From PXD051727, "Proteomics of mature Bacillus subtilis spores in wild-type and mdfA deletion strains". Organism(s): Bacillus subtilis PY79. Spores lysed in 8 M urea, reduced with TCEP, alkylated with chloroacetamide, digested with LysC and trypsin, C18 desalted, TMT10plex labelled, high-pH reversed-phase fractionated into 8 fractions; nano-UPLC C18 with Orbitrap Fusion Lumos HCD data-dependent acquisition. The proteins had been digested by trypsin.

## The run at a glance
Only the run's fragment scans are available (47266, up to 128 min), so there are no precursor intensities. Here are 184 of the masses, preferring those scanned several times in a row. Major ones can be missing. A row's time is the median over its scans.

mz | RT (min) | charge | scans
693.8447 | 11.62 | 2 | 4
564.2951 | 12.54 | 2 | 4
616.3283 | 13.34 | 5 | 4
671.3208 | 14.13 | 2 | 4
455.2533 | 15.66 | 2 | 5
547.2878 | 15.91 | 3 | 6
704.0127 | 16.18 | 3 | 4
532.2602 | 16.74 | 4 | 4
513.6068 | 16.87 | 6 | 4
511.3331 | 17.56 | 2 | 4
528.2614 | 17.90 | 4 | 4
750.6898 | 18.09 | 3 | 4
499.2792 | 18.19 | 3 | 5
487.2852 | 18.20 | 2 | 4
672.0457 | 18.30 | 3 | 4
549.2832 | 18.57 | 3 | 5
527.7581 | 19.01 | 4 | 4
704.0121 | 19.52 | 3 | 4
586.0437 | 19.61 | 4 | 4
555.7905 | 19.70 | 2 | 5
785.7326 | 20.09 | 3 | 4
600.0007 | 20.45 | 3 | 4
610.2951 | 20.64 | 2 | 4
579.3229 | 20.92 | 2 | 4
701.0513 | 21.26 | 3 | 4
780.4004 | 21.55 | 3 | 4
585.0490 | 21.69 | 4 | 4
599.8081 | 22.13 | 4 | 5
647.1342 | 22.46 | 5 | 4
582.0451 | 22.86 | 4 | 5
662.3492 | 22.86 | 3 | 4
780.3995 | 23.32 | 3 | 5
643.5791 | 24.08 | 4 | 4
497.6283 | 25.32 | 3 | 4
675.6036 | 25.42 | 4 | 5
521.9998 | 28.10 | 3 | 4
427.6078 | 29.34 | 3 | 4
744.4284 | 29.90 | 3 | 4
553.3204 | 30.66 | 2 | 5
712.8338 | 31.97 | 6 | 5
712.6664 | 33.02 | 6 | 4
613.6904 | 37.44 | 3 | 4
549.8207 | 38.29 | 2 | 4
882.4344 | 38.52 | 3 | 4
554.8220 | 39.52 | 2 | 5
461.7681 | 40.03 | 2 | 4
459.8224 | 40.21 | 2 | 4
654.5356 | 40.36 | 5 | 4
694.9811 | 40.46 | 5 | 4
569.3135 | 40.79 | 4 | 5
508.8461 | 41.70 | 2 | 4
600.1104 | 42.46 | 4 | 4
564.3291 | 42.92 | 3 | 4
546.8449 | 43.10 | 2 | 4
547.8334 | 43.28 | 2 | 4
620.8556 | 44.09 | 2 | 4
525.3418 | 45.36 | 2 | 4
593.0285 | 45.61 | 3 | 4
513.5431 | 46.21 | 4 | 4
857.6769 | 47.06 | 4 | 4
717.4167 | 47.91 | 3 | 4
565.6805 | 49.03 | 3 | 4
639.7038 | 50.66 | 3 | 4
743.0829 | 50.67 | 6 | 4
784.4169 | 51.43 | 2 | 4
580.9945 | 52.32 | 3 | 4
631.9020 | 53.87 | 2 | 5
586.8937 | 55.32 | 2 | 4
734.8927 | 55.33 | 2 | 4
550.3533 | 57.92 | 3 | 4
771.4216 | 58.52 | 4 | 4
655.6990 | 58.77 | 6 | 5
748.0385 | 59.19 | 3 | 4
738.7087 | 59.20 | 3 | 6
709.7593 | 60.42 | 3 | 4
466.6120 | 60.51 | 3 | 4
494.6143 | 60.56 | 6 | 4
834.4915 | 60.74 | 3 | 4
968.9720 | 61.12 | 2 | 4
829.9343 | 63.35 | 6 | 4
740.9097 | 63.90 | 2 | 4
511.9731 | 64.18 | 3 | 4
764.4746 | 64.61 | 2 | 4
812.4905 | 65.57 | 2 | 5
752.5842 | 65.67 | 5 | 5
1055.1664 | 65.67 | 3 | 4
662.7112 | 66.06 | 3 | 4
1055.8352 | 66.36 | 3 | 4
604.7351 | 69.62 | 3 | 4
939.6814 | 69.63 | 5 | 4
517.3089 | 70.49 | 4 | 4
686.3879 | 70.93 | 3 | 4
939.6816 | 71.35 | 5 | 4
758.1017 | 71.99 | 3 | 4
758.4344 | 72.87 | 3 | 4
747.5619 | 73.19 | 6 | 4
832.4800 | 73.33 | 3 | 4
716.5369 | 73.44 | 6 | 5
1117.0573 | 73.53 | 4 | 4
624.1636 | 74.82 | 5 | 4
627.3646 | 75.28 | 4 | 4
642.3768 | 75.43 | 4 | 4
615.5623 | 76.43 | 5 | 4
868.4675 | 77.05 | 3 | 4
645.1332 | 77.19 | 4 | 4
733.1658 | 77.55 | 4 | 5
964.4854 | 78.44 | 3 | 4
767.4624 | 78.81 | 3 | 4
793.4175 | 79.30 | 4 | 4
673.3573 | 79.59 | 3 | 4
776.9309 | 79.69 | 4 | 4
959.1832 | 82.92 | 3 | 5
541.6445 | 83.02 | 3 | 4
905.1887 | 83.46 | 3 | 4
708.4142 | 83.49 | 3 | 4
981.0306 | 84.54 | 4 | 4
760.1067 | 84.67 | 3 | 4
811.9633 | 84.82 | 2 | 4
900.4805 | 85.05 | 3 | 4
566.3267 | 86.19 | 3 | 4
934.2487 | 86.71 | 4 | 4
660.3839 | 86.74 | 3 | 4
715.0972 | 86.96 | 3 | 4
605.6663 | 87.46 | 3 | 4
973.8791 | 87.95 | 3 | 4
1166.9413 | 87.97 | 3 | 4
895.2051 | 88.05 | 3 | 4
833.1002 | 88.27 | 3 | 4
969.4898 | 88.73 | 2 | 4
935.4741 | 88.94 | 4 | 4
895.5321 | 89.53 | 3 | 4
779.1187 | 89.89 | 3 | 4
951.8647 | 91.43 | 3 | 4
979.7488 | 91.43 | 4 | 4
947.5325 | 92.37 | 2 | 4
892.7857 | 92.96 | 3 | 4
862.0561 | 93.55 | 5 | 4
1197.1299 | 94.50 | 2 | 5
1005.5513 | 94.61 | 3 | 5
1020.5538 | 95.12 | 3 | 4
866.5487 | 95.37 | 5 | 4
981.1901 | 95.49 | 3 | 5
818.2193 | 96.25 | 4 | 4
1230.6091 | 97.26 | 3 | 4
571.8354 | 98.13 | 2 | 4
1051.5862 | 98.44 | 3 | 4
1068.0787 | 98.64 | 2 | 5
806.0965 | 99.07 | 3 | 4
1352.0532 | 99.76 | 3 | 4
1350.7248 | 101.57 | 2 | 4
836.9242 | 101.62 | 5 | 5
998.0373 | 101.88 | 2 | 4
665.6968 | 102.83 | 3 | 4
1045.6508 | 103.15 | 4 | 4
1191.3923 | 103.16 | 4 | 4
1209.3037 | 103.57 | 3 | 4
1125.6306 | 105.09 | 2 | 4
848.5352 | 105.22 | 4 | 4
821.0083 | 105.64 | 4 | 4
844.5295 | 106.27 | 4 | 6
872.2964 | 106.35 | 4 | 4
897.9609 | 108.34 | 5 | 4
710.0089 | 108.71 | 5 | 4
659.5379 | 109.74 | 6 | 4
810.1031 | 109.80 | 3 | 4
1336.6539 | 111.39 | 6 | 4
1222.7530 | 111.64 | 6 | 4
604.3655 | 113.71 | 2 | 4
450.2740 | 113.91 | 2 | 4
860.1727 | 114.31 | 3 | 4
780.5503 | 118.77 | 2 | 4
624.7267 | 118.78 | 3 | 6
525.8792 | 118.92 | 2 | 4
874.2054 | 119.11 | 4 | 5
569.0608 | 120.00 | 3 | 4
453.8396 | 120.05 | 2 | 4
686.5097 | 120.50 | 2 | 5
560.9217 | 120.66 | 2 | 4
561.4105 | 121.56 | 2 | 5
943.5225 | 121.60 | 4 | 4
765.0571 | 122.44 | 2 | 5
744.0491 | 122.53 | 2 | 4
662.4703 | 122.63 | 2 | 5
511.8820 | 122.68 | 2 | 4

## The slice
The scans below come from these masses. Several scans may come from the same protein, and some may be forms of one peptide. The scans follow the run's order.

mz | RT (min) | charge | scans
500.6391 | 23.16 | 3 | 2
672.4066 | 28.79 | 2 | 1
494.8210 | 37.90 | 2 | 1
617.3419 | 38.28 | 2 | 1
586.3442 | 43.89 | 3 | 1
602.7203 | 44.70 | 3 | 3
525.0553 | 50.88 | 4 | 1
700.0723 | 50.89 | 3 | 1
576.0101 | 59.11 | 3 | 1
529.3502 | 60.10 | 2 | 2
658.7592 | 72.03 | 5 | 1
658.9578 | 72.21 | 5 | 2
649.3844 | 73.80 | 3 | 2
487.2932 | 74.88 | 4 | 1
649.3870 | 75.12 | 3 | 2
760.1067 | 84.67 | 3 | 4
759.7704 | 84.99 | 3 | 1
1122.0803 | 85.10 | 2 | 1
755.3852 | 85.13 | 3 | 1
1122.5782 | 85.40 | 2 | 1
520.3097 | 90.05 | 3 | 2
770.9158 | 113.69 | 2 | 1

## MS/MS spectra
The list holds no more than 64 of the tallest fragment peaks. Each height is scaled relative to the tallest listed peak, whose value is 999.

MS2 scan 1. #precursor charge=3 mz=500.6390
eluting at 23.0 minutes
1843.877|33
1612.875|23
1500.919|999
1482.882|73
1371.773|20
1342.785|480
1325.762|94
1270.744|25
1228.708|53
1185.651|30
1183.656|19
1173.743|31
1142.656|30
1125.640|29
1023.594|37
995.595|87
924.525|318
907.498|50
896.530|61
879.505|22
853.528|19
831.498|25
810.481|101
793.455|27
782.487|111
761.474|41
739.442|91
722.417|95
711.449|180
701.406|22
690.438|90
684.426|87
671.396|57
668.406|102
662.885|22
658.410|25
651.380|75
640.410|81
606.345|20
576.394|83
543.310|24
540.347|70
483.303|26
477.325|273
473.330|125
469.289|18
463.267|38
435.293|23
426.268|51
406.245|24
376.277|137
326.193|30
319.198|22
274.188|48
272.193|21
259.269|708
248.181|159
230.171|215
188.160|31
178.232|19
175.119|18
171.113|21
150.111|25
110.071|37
Annotated peaks:
- 924.53: b7
- 477.33: y2
- 230.17: cleaved tag
- 711.45: a5
- 376.28: y1
- 782.49: a6
- 668.41: b4
- 810.48: b6
- 722.42: b5-NH3
- 739.44: b5
- 690.44: y4
- 995.60: a8
- 576.39: y3
- 640.41: a4
- 651.38: b4-NH3
- 540.35: b3
- 896.53: a7
- 426.27: b2-NH3
- 907.50: b7-NH3
- 761.47: y5
- 1023.59: b8
- 326.19: b4-NH3 2+
- 793.46: b6-NH3
Assignment: [+229.1629]-RGPQAANVTK[+229.1629]
Match confidence: 99%
Protein: Cold shock protein CspB (cspB, P32081)

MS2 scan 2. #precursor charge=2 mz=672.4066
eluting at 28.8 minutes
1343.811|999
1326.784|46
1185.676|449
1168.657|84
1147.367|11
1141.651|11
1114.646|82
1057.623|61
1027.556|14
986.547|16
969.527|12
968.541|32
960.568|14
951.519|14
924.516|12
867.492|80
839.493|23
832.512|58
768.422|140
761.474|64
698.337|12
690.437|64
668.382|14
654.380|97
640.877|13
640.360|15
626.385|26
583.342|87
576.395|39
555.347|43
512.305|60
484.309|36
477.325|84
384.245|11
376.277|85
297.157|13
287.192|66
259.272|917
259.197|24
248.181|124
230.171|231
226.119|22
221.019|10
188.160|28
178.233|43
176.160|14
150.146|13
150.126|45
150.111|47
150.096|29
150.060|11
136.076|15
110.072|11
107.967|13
Compared with scan 1, the neutral mass is about 156.10 Da lighter. The peaks in common include that scan's y1, y2, y3, y4 and y5. Moved by the same mass: scan 1's b3 to 384.25 (b2 here), b4 to 512.31 (b3 here), b5 to 583.34 (b4 here), b6 to 654.38 (b5 here), b7 to 768.42 (b6 here).
Annotated peaks:
- 1343.81: prec
- 230.17: cleaved tag
- 768.42: b6
- 654.38: b5
- 583.34: b4
- 376.28: y1
- 477.33: y2
- 867.49: b7
- 287.19: b1
- 690.44: y4
- 761.47: y5
- 1057.62: y8
- 512.31: b3
- 832.51: y6
- 555.35: a4
- 576.40: y3
- 484.31: a3
- 968.54: b8
- 626.39: a5
- 259.20: a1
- 839.49: a7
- 951.52: b8-NH3
- 960.57: y7
- 297.16: PQA internal
- 384.25: b2
Assignment: [+229.1629]-GPQAANVTK[+229.1629]
Match confidence: 99%
Protein: Cold shock protein CspB (cspB, P32081)

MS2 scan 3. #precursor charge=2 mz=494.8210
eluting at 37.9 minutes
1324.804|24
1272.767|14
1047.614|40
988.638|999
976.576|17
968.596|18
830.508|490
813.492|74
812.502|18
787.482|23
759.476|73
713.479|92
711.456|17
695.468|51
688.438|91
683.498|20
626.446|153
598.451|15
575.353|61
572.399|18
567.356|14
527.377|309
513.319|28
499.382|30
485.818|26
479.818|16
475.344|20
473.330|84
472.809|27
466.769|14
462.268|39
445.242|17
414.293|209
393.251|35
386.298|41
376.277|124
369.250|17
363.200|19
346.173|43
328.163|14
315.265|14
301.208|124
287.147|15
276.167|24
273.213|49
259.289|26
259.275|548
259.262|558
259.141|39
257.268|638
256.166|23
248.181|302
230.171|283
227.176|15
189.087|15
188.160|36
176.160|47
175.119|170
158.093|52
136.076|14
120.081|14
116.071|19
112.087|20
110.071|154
Annotated peaks:
- 988.64: prec
- 527.38: b3
- 230.17: cleaved tag
- 414.29: b2
- 175.12: y1
- 626.45: b4
- 301.21: b1
- 713.48: b5
- 688.44: y6
- 575.35: y5
- 158.09: y1-NH3
- 695.47: b5-H2O
- 273.21: a1
- 346.17: y3-NH3
- 386.30: a2
- 462.27: y4
- 259.14: y2-NH3
- 499.38: a3
- 485.82: prec-H2O 2+
- 276.17: y2
- 112.09: Imm-R-NH3
- 363.20: y3
- 445.24: y4-NH3
- 598.45: a4
Assignment: [+229.1629]-AIIVSTR
Match confidence: 99%
Protein: Uncharacterized protein YybI (yybI, P37495)

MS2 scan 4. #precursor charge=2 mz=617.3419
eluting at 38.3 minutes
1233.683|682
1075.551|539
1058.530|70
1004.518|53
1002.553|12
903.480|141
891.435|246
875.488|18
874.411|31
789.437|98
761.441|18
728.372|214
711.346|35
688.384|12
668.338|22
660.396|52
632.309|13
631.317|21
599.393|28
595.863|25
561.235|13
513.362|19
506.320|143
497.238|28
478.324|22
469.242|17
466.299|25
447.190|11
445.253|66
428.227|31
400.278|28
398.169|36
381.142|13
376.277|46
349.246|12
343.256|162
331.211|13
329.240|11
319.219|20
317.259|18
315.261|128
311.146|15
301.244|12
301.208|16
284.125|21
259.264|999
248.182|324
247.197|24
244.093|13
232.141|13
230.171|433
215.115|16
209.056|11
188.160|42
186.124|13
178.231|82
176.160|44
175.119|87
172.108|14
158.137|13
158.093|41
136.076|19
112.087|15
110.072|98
Annotated peaks:
- 1233.68: prec
- 230.17: cleaved tag
- 891.44: y8
- 728.37: y7
- 343.26: b1
- 506.32: b2
- 903.48: b6
- 315.26: a1
- 789.44: b5
- 175.12: y1
- 445.25: y4
- 660.40: b4
- 158.09: y1-NH3
- 398.17: PGEN internal
- 711.35: y7-NH3
- 874.41: y8-NH3
- 428.23: y4-NH3
- 497.24: PGENV internal
- 478.32: a2
- 631.32: y6
- 284.13: PGE internal
- 136.08: Imm-Y
- 761.44: a5
- 875.49: a6
- 215.12: y2-NH3
- 112.09: Imm-R-NH3
- 232.14: y2
- 331.21: y3
- 1002.55: b7
- 447.19: YPGE internal
Assignment: [+229.1629]-IYPGENVGR
Match confidence: 99%
Protein: Large ribosomal subunit protein bL27 (rpmA, P05657)

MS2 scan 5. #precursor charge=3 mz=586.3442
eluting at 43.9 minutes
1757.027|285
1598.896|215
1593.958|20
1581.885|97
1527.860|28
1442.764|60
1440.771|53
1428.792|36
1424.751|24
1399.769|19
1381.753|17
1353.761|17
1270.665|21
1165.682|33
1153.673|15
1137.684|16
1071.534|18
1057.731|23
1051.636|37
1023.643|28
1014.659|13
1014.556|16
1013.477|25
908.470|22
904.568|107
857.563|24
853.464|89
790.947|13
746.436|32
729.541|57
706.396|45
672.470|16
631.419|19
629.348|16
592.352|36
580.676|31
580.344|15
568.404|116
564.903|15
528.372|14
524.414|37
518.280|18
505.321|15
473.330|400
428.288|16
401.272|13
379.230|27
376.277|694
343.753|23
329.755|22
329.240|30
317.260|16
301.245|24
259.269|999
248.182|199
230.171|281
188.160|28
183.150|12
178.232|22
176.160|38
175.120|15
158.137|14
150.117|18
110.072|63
Annotated peaks:
- 376.28: y1
- 1757.03: prec
- 230.17: cleaved tag
- 904.57: b3
- 853.46: y5
- 706.40: y4
- 1051.64: b4
- 592.35: y3
- 1428.79: y7
- 1165.68: b5
- 580.68: prec-NH3 3+
- 329.24: b1
- 1023.64: a4
- 301.25: a1
- 343.75: b2 2+
- 1071.53: y6
- 1353.76: a7
- 1381.75: b7
- 1137.68: a5
- 505.32: y2
- 580.34: prec-H2O 3+
Assignment: [+229.1629]-VK[+229.1629]W[+31.9898]FNSEK[+229.1629]
Match confidence: 90%
Protein: Cold shock protein CspB (cspB, P32081)

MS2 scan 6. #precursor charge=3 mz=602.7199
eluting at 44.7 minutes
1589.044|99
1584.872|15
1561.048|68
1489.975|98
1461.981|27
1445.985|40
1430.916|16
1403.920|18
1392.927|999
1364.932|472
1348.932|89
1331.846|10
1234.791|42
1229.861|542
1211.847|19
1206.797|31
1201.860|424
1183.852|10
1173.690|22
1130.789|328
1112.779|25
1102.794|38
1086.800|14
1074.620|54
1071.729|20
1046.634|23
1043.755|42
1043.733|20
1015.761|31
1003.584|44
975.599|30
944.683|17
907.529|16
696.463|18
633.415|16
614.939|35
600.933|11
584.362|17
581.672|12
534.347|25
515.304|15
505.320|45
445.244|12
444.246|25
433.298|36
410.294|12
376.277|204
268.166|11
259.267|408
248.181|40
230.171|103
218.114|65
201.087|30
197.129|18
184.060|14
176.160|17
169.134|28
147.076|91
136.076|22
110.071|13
Annotated peaks:
- 1392.93: b6
- 1229.86: b5
- 1364.93: a6
- 1201.86: a5
- 1130.79: b4
- 230.17: cleaved tag
- 1589.04: b8
- 1489.98: b7
- 147.08: y1
- 1561.05: a8
- 218.11: y2
- 1043.76: b3
- 1102.79: a4
- 1015.76: a3
- 201.09: y2-NH3
- 169.13: PV-CO internal
- 1461.98: a7
- 1112.78: b4-H2O
- 136.08: Imm-Y
- 1211.85: b5-H2O
- 197.13: PV internal
- 944.68: b2
- 268.17: PVA internal
Assignment: [+229.1629]-K[+229.1629]K[+229.1629]VSVYPVAQ
Match confidence: 99%
Protein: Large ribosomal subunit protein bL27 (rpmA, P05657)

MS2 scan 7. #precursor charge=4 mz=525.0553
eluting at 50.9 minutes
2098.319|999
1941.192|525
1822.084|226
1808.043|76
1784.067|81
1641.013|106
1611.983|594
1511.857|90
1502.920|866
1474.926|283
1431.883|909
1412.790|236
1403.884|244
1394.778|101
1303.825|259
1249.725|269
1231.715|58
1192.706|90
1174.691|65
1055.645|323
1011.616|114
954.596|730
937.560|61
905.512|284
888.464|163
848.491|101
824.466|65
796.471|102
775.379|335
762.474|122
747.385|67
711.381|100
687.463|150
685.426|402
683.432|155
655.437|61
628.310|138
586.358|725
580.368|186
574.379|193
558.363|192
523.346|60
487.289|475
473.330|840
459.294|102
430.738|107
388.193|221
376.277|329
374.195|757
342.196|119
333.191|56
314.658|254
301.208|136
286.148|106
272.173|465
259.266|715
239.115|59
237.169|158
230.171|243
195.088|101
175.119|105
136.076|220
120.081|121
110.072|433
Annotated peaks:
- 954.60: y6
- 586.36: b3
- 487.29: b2
- 272.17: y2
- 110.07: Imm-H
- 685.43: b4
- 1055.65: y7
- 905.51: b6
- 1249.73: y9
- 230.17: cleaved tag
- 1412.79: y10
- 136.08: Imm-Y
- 558.36: a3
- 683.43: PVK[+229.1629]E internal
- 301.21: b1
- 175.12: y1
- 459.29: a2
- 1394.78: y10-H2O
- 848.49: b5
- 1511.86: y11
- 1192.71: y8
- 1808.04: b12-H2O
- 1174.69: y8-H2O
- 655.44: TPVK[+229.1629] internal
- 1231.72: y9-H2O
Assignment: [+229.1629]-AWVVYGHTPVK[+229.1629]EPR
Match confidence: 99%
Protein: Bis(5'-nucleosyl)-tetraphosphatase PrpE [asymmetrical] (prpE, O31614)
Probably mixed in: [+229.1629]-HGM[+15.9949]GFILTPK[+229.1629] [z=3] - y1 376.28, y2 473.33, y3 574.38, b4 628.31, y4 687.46, b5 775.38, b6 888.46

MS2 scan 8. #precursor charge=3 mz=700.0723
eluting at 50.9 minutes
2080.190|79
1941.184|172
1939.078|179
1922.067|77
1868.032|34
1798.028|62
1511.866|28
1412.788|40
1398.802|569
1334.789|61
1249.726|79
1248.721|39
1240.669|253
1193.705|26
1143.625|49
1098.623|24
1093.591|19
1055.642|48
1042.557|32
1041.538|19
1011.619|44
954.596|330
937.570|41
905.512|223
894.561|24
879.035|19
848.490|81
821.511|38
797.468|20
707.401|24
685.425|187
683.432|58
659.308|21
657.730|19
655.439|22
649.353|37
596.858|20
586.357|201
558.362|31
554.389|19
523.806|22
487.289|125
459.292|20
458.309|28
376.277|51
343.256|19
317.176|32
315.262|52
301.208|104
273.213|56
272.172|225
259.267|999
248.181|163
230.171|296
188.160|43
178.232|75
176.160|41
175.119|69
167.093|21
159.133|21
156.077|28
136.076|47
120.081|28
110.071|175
Annotated peaks:
- 954.60: y6
- 230.17: cleaved tag
- 1240.67: b9
- 272.17: y2
- 905.51: b6
- 586.36: b3
- 685.43: b4
- 110.07: Imm-H
- 487.29: b2
- 301.21: b1
- 848.49: b5
- 1249.73: y9
- 175.12: y1
- 683.43: PVK[+229.1629]E internal
- 273.21: a1
- 1143.63: b8
- 1055.64: y7
- 136.08: Imm-Y
- 937.57: y6-NH3
- 1412.79: y10
- 558.36: a3
- 1511.87: y11
- 655.44: TPVK[+229.1629] internal
- 459.29: a2
- 596.86: y8 2+
- 554.39: PVK[+229.1629] internal
Assignment: [+229.1629]-AWVVYGHTPVK[+229.1629]EPR at M+1
Match confidence: 99%
Protein: Bis(5'-nucleosyl)-tetraphosphatase PrpE [asymmetrical] (prpE, O31614)

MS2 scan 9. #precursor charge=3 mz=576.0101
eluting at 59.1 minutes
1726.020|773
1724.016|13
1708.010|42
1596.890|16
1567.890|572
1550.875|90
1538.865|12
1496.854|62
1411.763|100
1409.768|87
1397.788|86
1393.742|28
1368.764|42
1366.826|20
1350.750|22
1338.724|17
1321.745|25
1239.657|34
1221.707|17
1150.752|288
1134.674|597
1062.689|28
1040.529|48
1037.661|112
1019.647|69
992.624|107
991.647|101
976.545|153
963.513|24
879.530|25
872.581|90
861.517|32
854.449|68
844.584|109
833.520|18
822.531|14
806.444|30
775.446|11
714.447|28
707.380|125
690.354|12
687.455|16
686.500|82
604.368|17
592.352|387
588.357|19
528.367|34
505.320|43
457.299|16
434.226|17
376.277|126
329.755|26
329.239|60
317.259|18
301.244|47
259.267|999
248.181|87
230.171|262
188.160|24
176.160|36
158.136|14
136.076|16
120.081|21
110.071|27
Relative to scan 5, this peptide measures about 31.00 Da lighter. Shared peaks include that scan's b1, y1, y2 and y3. Shifted by that mass: scan 5's b5 to 1134.67, b7 to 1350.75, y6 to 1040.53, y7 to 1397.79.
Annotated peaks:
- 1726.02: prec
- 1134.67: b5
- 592.35: y3
- 230.17: cleaved tag
- 376.28: y1
- 707.38: y4
- 844.58: a3
- 991.65: a4
- 872.58: b3
- 1397.79: y7
- 686.50: b2
- 1019.65: b4
- 854.45: y5
- 329.24: b1
- 1040.53: y6
- 301.24: a1
- 505.32: y2
- 806.44: K[+229.1629]WFN[+0.9840] internal
- 1350.75: b7
- 120.08: Imm-F
- 1221.71: b6
- 690.35: y4-NH3
Assignment: [+229.1629]-VK[+229.1629]WFN[+0.9840]SEK[+229.1629]
Match confidence: 99%
Protein: Cold shock protein CspB (cspB, P32081)

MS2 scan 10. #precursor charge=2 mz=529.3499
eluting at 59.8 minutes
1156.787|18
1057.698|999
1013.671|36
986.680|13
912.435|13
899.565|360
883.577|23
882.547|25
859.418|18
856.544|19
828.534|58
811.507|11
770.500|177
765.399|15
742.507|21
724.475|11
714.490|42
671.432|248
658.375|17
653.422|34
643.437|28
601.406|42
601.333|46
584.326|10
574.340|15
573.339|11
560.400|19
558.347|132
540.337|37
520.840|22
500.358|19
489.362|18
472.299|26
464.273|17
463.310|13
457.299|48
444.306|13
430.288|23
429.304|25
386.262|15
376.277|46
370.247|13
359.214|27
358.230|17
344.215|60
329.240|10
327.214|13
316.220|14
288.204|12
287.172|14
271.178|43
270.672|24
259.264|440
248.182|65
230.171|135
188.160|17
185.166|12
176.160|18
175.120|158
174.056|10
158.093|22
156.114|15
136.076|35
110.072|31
Annotated peaks:
- 1057.70: prec
- 671.43: b4
- 770.50: b5
- 175.12: y1
- 230.17: cleaved tag
- 558.35: b3
- 344.22: b1
- 457.30: b2
- 271.18: y2-NH3
- 601.41: y5
- 714.49: y6
- 540.34: b3-H2O
- 653.42: b4-H2O
- 643.44: a4
- 429.30: a2
- 883.58: b6
- 520.84: prec-NH3 2+
- 158.09: y1-NH3
- 742.51: a5
- 500.36: y4
- 316.22: a1
- 370.25: y3-NH3
- 288.20: y2
Assignment: [+229.1629]-NITLVIR
Match confidence: 99%
Protein: Uncharacterized protein YybI (yybI, P37495)

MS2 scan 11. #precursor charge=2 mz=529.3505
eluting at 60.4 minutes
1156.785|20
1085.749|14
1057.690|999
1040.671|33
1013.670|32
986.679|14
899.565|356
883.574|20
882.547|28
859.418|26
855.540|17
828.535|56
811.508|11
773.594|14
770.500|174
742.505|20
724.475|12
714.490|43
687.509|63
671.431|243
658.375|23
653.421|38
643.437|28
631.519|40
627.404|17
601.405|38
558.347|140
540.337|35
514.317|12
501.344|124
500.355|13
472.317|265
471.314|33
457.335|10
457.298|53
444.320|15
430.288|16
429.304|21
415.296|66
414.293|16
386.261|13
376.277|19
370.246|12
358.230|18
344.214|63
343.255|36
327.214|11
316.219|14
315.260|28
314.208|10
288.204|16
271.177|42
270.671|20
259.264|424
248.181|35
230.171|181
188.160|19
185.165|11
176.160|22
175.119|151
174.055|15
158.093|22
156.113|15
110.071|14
Same precursor as scan 10. Shared peaks include scan 10's b3, b4, b5, y1, y2, y4, y5 and y6.
Annotated peaks:
- 1057.69: prec
- 671.43: b4
- 230.17: cleaved tag
- 770.50: b5
- 175.12: y1
- 558.35: b3
- 344.21: b1
- 457.30: b2
- 714.49: y6
- 271.18: y2-NH3
- 653.42: b4-H2O
- 601.41: y5
- 540.34: b3-H2O
- 643.44: a4
- 158.09: y1-NH3
- 429.30: a2
- 742.51: a5
- 288.20: y2
- 316.22: a1
- 500.36: y4
- 370.25: y3-NH3
- 314.21: TLV internal
Assignment: [+229.1629]-NITLVIR
Match confidence: 99%
Protein: Uncharacterized protein YybI (yybI, P37495)

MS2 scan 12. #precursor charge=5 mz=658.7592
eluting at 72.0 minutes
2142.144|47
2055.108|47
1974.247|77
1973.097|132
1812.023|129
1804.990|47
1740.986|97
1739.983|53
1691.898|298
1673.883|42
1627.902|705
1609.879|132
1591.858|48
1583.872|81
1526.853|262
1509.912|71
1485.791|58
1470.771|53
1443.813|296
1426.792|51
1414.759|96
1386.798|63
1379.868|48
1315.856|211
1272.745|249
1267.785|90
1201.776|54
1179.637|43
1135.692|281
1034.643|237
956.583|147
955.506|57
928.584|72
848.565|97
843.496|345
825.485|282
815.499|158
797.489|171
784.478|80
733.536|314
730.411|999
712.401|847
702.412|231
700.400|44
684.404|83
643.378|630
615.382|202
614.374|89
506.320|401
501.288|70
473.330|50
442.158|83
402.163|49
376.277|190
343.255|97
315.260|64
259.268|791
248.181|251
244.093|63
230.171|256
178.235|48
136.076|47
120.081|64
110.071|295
Annotated peaks:
- 730.41: b4
- 712.40: b4-H2O
- 1627.90: y10-CH4SO
- 643.38: b3
- 506.32: b2
- 843.50: b5
- 733.54: y2
- 1691.90: y10
- 1443.81: y8
- 110.07: Imm-H
- 825.49: b5-H2O
- 1135.69: y5
- 1526.85: y9-CH4SO
- 230.17: cleaved tag
- 1272.75: y6
- 1034.64: y4
- 702.41: a4
- 615.38: a3
- 376.28: y1
- 815.50: a5
- 956.58: b6
- 1812.02: y12-CH4SO
- 343.26: b1
- 1740.99: y11-CH4SO
- 848.57: y3
- 1414.76: b11
- 928.58: a6
- 315.26: a1
- 1386.80: y7
- 244.09: GAD internal
- 1485.79: b12
- 1426.79: y8-NH3
- 2055.11: y15-CH4SO
- 1804.99: y11
- 2142.14: y16-CH4SO
- 136.08: Imm-Y
- 1673.88: y10-H2O
Assignment: [+229.1629]-IYHSLIQSGADAITM[+15.9949]GNHTWDK[+229.1629]K[+229.1629]
Match confidence: 99%
Protein: 2',3'-cyclic-nucleotide 2'-phosphodiesterase (ymdB, O31775)
Probably mixed in: [+229.1629]-AAELIGPHNVYSFGIR [z=3] - b3 501.29, b4 614.37, b6 784.48, y8 955.51

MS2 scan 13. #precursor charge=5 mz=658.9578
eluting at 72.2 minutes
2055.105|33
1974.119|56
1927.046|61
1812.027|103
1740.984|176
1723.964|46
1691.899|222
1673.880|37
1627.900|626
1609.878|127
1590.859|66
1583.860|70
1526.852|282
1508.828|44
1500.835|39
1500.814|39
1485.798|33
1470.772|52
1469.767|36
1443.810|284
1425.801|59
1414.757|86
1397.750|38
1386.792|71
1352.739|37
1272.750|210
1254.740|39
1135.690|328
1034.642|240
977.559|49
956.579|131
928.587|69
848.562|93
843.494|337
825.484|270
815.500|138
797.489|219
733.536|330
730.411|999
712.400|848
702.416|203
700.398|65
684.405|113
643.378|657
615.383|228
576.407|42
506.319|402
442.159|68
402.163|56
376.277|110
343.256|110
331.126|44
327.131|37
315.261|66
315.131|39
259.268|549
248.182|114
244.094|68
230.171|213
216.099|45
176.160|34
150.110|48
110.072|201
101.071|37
Annotated peaks:
- 730.41: b4
- 712.40: b4-H2O
- 643.38: b3
- 1627.90: y10-CH4SO
- 506.32: b2
- 843.49: b5
- 733.54: y2
- 1135.69: y5
- 1443.81: y8
- 1526.85: y9-CH4SO
- 825.48: b5-H2O
- 1034.64: y4
- 615.38: a3
- 1691.90: y10
- 230.17: cleaved tag
- 1272.75: y6
- 702.42: a4
- 110.07: Imm-H
- 1740.98: y11-CH4SO
- 815.50: a5
- 956.58: b6
- 376.28: y1
- 343.26: b1
- 1812.03: y12-CH4SO
- 848.56: y3
- 1414.76: b11
- 1386.79: y7
- 928.59: a6
- 244.09: GAD internal
- 315.26: a1
- 1590.86: y9
- 1927.05: y13-CH4SO
- 1425.80: y8-H2O
- 216.10: QS internal
- 331.13: SGAD internal
- 315.13: GADA internal
- 1254.74: y6-H2O
- 101.07: Imm-Q
- 1673.88: y10-H2O
- 2055.11: y15-CH4SO
- 1485.80: b12
Assignment: [+229.1629]-IYHSLIQSGADAITM[+15.9949]GNHTWDK[+229.1629]K[+229.1629] at M+1
Match confidence: 99%
Protein: 2',3'-cyclic-nucleotide 2'-phosphodiesterase (ymdB, O31775)

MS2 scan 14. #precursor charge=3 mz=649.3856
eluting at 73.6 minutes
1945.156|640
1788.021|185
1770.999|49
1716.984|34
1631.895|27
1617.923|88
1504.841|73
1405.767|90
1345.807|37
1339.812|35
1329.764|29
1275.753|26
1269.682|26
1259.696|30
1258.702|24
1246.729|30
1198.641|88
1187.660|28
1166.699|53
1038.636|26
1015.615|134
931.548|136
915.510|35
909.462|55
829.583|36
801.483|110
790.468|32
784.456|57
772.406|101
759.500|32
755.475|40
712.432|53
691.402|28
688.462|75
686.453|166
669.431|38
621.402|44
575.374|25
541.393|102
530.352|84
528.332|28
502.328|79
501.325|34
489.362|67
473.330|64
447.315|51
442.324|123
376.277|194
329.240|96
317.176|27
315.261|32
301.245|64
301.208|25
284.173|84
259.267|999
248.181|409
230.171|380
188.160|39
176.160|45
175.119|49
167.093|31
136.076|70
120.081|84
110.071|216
Annotated peaks:
- 230.17: cleaved tag
- 376.28: y1
- 686.45: y4
- 931.55: b7
- 1015.62: y7
- 442.32: b2
- 801.48: y5
- 541.39: b3
- 329.24: b1
- 1405.77: y11
- 1617.92: y13
- 120.08: Imm-F
- 530.35: y3
- 688.46: b4
- 1504.84: y12
- 301.25: a1
- 473.33: y2
- 784.46: y5-NH3
- 669.43: y4-NH3
- 759.50: b5
- 1259.70: y10 M+1
- 1187.66: y9
- 1258.70: y10
Assignment: [+229.1629]-VLVFAGDLTDRGPK[+229.1629]
Match confidence: 99%
Protein: Bis(5'-nucleosyl)-tetraphosphatase PrpE [asymmetrical] (prpE, O31614)

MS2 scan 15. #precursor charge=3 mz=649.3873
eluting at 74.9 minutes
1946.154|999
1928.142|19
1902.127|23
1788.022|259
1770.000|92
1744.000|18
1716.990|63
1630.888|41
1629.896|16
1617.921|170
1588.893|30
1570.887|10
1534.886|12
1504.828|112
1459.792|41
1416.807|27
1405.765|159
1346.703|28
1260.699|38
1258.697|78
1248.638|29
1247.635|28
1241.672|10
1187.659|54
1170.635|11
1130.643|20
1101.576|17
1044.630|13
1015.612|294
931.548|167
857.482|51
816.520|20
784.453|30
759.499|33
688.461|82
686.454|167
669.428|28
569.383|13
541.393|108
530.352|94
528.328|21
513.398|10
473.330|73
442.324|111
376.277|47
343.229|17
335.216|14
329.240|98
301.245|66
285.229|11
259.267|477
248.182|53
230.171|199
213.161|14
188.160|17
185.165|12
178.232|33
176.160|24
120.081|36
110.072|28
Same precursor as scan 14. Shared peaks include scan 14's y3, y4, y7, y9, y10, y11, y12 and y13.
Annotated peaks:
- 1946.15: prec
- 1015.61: y7
- 230.17: cleaved tag
- 1617.92: y13
- 686.45: y4
- 931.55: b7
- 1405.77: y11
- 1504.83: y12
- 442.32: b2
- 541.39: b3
- 329.24: b1
- 530.35: y3
- 688.46: b4
- 1258.70: y10
- 473.33: y2
- 301.25: a1
- 1187.66: y9
- 376.28: y1
- 1260.70: b10
- 120.08: Imm-F
- 759.50: b5
- 784.45: y5-NH3
- 669.43: y4-NH3
- 1416.81: b11
- 816.52: b6
- 1130.64: y8
- 213.16: LV internal
- 335.22: y4-NH3 2+
- 1044.63: b8
- 185.17: LV-CO internal
- 1170.64: y9-NH3
- 513.40: a3
- 1570.89: b13
- 1241.67: y10-NH3
Assignment: [+229.1629]-VLVFAGDLTDRGPK[+229.1629]
Match confidence: 99%
Protein: Bis(5'-nucleosyl)-tetraphosphatase PrpE [asymmetrical] (prpE, O31614)

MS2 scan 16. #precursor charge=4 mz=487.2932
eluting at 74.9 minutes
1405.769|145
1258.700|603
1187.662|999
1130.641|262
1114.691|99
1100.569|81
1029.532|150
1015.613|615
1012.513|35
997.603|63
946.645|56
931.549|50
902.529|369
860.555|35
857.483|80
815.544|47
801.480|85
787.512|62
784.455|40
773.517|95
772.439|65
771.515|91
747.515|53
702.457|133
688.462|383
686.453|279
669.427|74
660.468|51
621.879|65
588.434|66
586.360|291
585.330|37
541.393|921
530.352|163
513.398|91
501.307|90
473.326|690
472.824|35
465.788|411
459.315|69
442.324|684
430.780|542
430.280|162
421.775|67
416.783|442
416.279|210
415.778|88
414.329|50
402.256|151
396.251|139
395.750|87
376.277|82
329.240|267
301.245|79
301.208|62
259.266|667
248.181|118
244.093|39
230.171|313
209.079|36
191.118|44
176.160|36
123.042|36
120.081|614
Same neutral mass as scan 15, in a different charge state and at about the same time. Shared peaks include scan 15's y2, y3, y4, y7, y8, y9, y10 and y11.
Annotated peaks:
- 1187.66: y9
- 541.39: b3
- 473.33: y2
- 442.32: b2
- 1015.61: y7
- 120.08: Imm-F
- 1258.70: y10
- 688.46: b4
- 902.53: y6
- 230.17: cleaved tag
- 686.45: y4
- 329.24: b1
- 1130.64: y8
- 530.35: y3
- 1405.77: y11
- 513.40: a3
- 801.48: y5
- 376.28: y1
- 301.25: a1
- 669.43: y4-NH3
- 997.60: y7-H2O
- 660.47: a4
- 414.33: a2
- 931.55: b7
- 784.46: y5-NH3
- 244.09: AGD internal
- 585.33: y9-H2O 2+
Assignment: [+229.1629]-VLVFAGDLTDRGPK[+229.1629]
Match confidence: 99%
Protein: Bis(5'-nucleosyl)-tetraphosphatase PrpE [asymmetrical] (prpE, O31614)

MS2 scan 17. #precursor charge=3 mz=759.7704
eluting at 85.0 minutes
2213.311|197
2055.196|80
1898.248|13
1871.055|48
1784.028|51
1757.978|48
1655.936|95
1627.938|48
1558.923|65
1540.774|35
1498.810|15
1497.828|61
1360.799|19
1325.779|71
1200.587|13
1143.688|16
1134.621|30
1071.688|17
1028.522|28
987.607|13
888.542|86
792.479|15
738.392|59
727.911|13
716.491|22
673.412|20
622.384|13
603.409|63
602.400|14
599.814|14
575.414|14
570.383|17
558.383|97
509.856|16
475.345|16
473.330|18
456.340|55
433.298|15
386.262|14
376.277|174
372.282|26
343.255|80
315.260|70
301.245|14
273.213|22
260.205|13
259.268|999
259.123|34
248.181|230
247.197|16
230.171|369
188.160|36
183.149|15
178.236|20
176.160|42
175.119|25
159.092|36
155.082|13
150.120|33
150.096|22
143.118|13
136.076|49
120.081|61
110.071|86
Annotated peaks:
- 230.17: cleaved tag
- 376.28: y1
- 558.38: y3-CH4SO
- 1655.94: b14
- 888.54: b6
- 343.26: b1
- 1325.78: y11-CH4SO
- 315.26: a1
- 603.41: b3
- 1497.83: y13-CH4SO
- 120.08: Imm-F
- 456.34: b2
- 1871.06: y16-CH4SO
- 1627.94: a14
- 1757.98: y15-CH4SO
- 1134.62: y8
- 716.49: b4
- 673.41: y4-CH4SO
- 475.35: y2
- 575.41: a3
- 987.61: b7
- 622.38: y3
Assignment: [+229.1629]-ILFIGDVVGSPGRDM[+15.9949]VK[+229.1629]
Match confidence: 99%
Protein: 2',3'-cyclic-nucleotide 2'-phosphodiesterase (ymdB, O31775)

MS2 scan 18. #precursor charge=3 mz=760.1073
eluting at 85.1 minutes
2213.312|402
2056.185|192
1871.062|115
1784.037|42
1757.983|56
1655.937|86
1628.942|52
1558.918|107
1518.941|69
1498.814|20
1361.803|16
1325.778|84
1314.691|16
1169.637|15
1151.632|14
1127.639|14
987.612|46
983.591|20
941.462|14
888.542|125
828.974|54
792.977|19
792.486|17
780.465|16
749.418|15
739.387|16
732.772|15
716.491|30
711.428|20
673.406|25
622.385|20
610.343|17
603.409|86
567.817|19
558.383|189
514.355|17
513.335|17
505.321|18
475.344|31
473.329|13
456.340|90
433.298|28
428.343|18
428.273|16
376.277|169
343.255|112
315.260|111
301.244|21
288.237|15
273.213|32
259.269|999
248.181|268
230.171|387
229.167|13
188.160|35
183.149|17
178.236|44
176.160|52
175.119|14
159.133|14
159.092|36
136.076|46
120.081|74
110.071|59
Annotated peaks:
- 230.17: cleaved tag
- 558.38: y3-CH4SO
- 376.28: y1
- 888.54: b6
- 1871.06: y16-CH4SO
- 343.26: b1
- 315.26: a1
- 456.34: b2
- 1655.94: b14
- 603.41: b3
- 1325.78: y11-CH4SO
- 120.08: Imm-F
- 1757.98: y15-CH4SO
- 987.61: b7
- 475.34: y2
- 716.49: b4
- 673.41: y4-CH4SO
- 983.59: y7-CH4SO
- 622.39: y3
- 567.82: y8 2+
- 428.34: a2
- 1127.64: y9-CH4SO
Assignment: [+229.1629]-ILFIGDVVGSPGRDM[+15.9949]VK[+229.1629] at M+1
Match confidence: 98%
Protein: 2',3'-cyclic-nucleotide 2'-phosphodiesterase (ymdB, O31775)

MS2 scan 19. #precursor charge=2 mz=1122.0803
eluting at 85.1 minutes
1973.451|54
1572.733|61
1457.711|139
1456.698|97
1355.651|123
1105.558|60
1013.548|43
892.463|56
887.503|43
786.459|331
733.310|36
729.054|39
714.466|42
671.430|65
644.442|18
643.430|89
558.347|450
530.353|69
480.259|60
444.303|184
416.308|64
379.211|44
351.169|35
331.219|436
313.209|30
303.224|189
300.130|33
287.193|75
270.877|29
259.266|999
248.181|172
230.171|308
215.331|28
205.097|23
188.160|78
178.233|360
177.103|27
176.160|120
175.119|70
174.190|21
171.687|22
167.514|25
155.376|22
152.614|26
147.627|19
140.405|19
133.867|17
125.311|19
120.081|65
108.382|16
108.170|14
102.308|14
Annotated peaks:
- 558.35: b3
- 331.22: b1
- 786.46: b5
- 230.17: cleaved tag
- 303.22: a1
- 444.30: b2
- 1457.71: y13 M+1
- 1355.65: y12
- 1456.70: y13
- 175.12: y1
- 530.35: a3
- 120.08: Imm-F
- 671.43: b4
- 416.31: a2
- 480.26: y4
- 892.46: y8
- 379.21: y3
- 887.50: b6
- 300.13: GNQ internal
- 177.10: FG-CO internal
- 205.10: FG internal
Assignment: [+229.1629]-TINIDTGC[+57.0215]VFGNQLTGFR at M+1
Match confidence: 99%
Protein: Bis(5'-nucleosyl)-tetraphosphatase PrpE [asymmetrical] (prpE, O31614)

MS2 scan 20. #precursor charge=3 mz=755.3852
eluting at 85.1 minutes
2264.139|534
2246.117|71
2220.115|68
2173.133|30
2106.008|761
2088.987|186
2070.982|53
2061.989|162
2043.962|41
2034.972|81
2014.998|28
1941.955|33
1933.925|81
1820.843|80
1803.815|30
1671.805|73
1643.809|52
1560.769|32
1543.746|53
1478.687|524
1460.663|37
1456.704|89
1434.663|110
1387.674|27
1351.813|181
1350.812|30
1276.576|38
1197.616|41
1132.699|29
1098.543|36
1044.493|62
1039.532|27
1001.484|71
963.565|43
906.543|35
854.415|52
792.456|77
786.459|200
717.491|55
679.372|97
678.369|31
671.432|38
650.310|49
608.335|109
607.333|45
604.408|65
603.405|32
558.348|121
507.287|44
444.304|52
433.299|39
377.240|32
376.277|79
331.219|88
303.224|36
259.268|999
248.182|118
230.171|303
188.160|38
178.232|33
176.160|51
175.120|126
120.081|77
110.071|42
Annotated peaks:
- 2264.14: prec
- 230.17: cleaved tag
- 175.12: y1
- 558.35: b3
- 1456.70: y13
- 331.22: b1
- 1933.93: y17
- 1820.84: y16
- 120.08: Imm-F
- 1671.81: b13
- 1543.75: b12
- 444.30: b2
- 1643.81: a13
- 671.43: b4
- 303.22: a1
- 1803.82: y16-NH3
- 1039.53: y9
Assignment: [+229.1629]-TINIDTGC[+57.0215]VFGNQLTGFR with a sodium ion in place of a proton (+21.982 Da) (unlocalised)
Match confidence: 40%
Protein: Bis(5'-nucleosyl)-tetraphosphatase PrpE [asymmetrical] (prpE, O31614), if the peptide is right

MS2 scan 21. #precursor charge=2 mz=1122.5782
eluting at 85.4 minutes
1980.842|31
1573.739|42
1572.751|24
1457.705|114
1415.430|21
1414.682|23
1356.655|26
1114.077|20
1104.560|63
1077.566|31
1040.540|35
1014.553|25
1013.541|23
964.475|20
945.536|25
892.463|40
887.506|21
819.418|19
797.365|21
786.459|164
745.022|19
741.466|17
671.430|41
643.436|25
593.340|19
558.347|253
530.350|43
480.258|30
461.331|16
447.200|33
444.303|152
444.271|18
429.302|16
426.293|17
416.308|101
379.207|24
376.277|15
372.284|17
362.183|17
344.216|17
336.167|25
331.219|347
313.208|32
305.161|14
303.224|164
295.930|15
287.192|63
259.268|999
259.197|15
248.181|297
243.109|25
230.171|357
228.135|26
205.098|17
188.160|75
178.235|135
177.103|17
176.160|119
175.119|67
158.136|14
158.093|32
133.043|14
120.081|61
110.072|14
Annotated peaks:
- 230.17: cleaved tag
- 331.22: b1
- 558.35: b3
- 303.22: a1
- 786.46: b5
- 444.30: b2
- 416.31: a2
- 175.12: y1
- 1104.56: b8
- 120.08: Imm-F
- 530.35: a3
- 671.43: b4
- 892.46: y8
- 447.20: FGNQ internal
- 158.09: y1-NH3
- 480.26: y4
- 643.44: a4
- 379.21: y3
- 887.51: b6
- 593.34: y5
- 362.18: y3-NH3
- 426.29: b2-H2O
- 305.16: y2-NH3
- 133.04: Imm-C(cam)
Assignment: [+229.1629]-TINIDTGC[+57.0215]VFGNQLTGFR at M+2
Match confidence: 85%
Next best: [+229.1629]-TINIDTGC[+57.0215]VFGN[+0.9840]QLTGFR at M+1 10%
A deamidated peptide is hard to tell from a heavier isotope of the unmodified one.
Protein: Bis(5'-nucleosyl)-tetraphosphatase PrpE [asymmetrical] (prpE, O31614)

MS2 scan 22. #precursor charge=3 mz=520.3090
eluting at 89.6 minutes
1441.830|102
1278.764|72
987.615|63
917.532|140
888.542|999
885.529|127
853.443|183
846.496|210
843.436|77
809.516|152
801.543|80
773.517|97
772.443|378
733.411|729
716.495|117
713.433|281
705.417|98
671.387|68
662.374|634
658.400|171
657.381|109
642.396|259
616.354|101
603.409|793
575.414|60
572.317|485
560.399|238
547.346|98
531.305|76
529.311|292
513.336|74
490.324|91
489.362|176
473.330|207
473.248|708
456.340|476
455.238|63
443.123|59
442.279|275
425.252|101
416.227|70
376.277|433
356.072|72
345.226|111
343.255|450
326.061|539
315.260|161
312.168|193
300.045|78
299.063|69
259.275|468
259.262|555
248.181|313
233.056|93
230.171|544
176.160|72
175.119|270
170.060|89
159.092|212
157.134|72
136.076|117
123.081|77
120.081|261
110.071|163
Against scan 17, the neutral mass is about 718.38 Da lighter. The peaks in common include scan 17's b1, b2, b3, b4, b6 and b7. Moved by the same mass: scan 17's y8 to 416.23 (y4 here).
Annotated peaks:
- 888.54: b6
- 603.41: b3
- 473.25: y5
- 230.17: cleaved tag
- 572.32: y6
- 456.34: b2
- 343.26: b1
- 175.12: y1
- 120.08: Imm-F
- 312.17: y3-NH3
- 315.26: a1
- 716.50: b4
- 773.52: b5
- 843.44: y9
- 416.23: y4
- 671.39: y7
- 455.24: y5-H2O
- 987.62: b7
- 575.41: a3
Assignment: [+229.1629]-ILFIGDVVGSPGR
Match confidence: 99%
Protein: 2',3'-cyclic-nucleotide 2'-phosphodiesterase (ymdB, O31775)

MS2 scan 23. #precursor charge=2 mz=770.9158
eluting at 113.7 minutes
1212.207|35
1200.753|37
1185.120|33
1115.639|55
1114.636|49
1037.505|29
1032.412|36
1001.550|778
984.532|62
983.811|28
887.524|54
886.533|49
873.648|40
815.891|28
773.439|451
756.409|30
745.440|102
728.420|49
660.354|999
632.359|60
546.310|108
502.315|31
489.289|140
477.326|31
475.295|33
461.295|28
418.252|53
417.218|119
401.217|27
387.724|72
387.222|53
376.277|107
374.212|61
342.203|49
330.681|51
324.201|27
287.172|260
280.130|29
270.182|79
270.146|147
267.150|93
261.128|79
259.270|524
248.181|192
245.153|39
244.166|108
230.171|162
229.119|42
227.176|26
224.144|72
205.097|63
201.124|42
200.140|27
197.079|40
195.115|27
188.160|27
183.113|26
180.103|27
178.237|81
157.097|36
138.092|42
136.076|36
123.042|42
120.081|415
Annotated peaks:
- 660.35: b5
- 1001.55: b8
- 773.44: b6
- 120.08: Imm-F
- 230.17: cleaved tag
- 489.29: b3
- 546.31: b4
- 745.44: a6
- 205.10: FG internal
- 984.53: b8-NH3
- 632.36: a5
- 1115.64: b9 M+1
- 418.25: b2
- 342.20: ILD internal
- 1114.64: b9
- 201.12: LD-CO internal
- 229.12: LD internal
- 756.41: b6-NH3
- 280.13: y3
- 461.30: a3
- 227.18: IL internal
Assignment: [+229.1629]-STAGNILDLFFGG
Match confidence: 99%
Protein: Uncharacterized protein YpzJ (ypzJ, C0H447)

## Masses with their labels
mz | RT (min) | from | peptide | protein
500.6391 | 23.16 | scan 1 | [+229.1629]-RGPQAANVTK[+229.1629] | cspB
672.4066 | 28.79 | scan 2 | [+229.1629]-GPQAANVTK[+229.1629] | cspB
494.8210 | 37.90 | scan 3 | [+229.1629]-AIIVSTR | yybI
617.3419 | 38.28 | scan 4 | [+229.1629]-IYPGENVGR | rpmA
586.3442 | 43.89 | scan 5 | [+229.1629]-VK[+229.1629]W[+31.9898]FNSEK[+229.1629] | cspB
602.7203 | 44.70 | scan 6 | [+229.1629]-K[+229.1629]K[+229.1629]VSVYPVAQ | rpmA
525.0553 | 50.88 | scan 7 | [+229.1629]-AWVVYGHTPVK[+229.1629]EPR | prpE
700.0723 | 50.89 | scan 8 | [+229.1629]-AWVVYGHTPVK[+229.1629]EPR at M+1 | prpE
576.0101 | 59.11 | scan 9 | [+229.1629]-VK[+229.1629]WFN[+0.9840]SEK[+229.1629] | cspB
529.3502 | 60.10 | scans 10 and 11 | [+229.1629]-NITLVIR | yybI
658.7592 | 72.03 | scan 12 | [+229.1629]-IYHSLIQSGADAITM[+15.9949]GNHTWDK[+229.1629]K[+229.1629] | ymdB
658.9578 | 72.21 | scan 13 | [+229.1629]-IYHSLIQSGADAITM[+15.9949]GNHTWDK[+229.1629]K[+229.1629] at M+1 | ymdB
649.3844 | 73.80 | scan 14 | [+229.1629]-VLVFAGDLTDRGPK[+229.1629] | prpE
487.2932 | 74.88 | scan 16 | [+229.1629]-VLVFAGDLTDRGPK[+229.1629] | prpE
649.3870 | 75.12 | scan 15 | [+229.1629]-VLVFAGDLTDRGPK[+229.1629] | prpE
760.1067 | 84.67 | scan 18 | [+229.1629]-ILFIGDVVGSPGRDM[+15.9949]VK[+229.1629] at M+1 | ymdB
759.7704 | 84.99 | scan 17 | [+229.1629]-ILFIGDVVGSPGRDM[+15.9949]VK[+229.1629] | ymdB
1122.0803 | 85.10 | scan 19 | [+229.1629]-TINIDTGC[+57.0215]VFGNQLTGFR at M+1 | prpE
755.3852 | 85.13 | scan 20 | [+229.1629]-TINIDTGC[+57.0215]VFGNQLTGFR and a sodium ion in place of a proton (+21.982 Da), position not fixed by the fragments (only a guess) | prpE, if the peptide is right
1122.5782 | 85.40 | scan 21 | [+229.1629]-TINIDTGC[+57.0215]VFGNQLTGFR at M+2 | prpE
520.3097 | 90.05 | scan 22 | [+229.1629]-ILFIGDVVGSPGR | ymdB
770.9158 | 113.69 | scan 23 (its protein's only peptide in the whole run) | [+229.1629]-STAGNILDLFFGG | ypzJ (rests on one peptide)

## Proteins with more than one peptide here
- Scans 1, 2, 5 and 9: 3 peptides of Cold shock protein CspB (cspB, P32081). These scans cover residues 6-13 and 56-65 of its 67 residues.
- Scans 3, 10 and 11: 2 peptides of Uncharacterized protein YybI (yybI, P37495). These scans cover residues 34-40 and 67-73 of its 262 residues.
- Scans 4 and 6: 2 peptides of Large ribosomal subunit protein bL27 (rpmA, P05657). These scans cover residues 53-61 and 85-94 of its 94 residues.
- Scans 7, 8, 14, 15, 16, 19 and 21: 3 peptides of Bis(5'-nucleosyl)-tetraphosphatase PrpE [asymmetrical] (prpE, O31614). These scans cover residues 39-52, 186-199 and 204-221 of its 244 residues. Scan 20 may belong here too.
- Scans 12, 13, 17, 18 and 22: 3 peptides of 2',3'-cyclic-nucleotide 2'-phosphodiesterase (ymdB, O31775). These scans cover residues 3-19 and 51-73 of its 264 residues.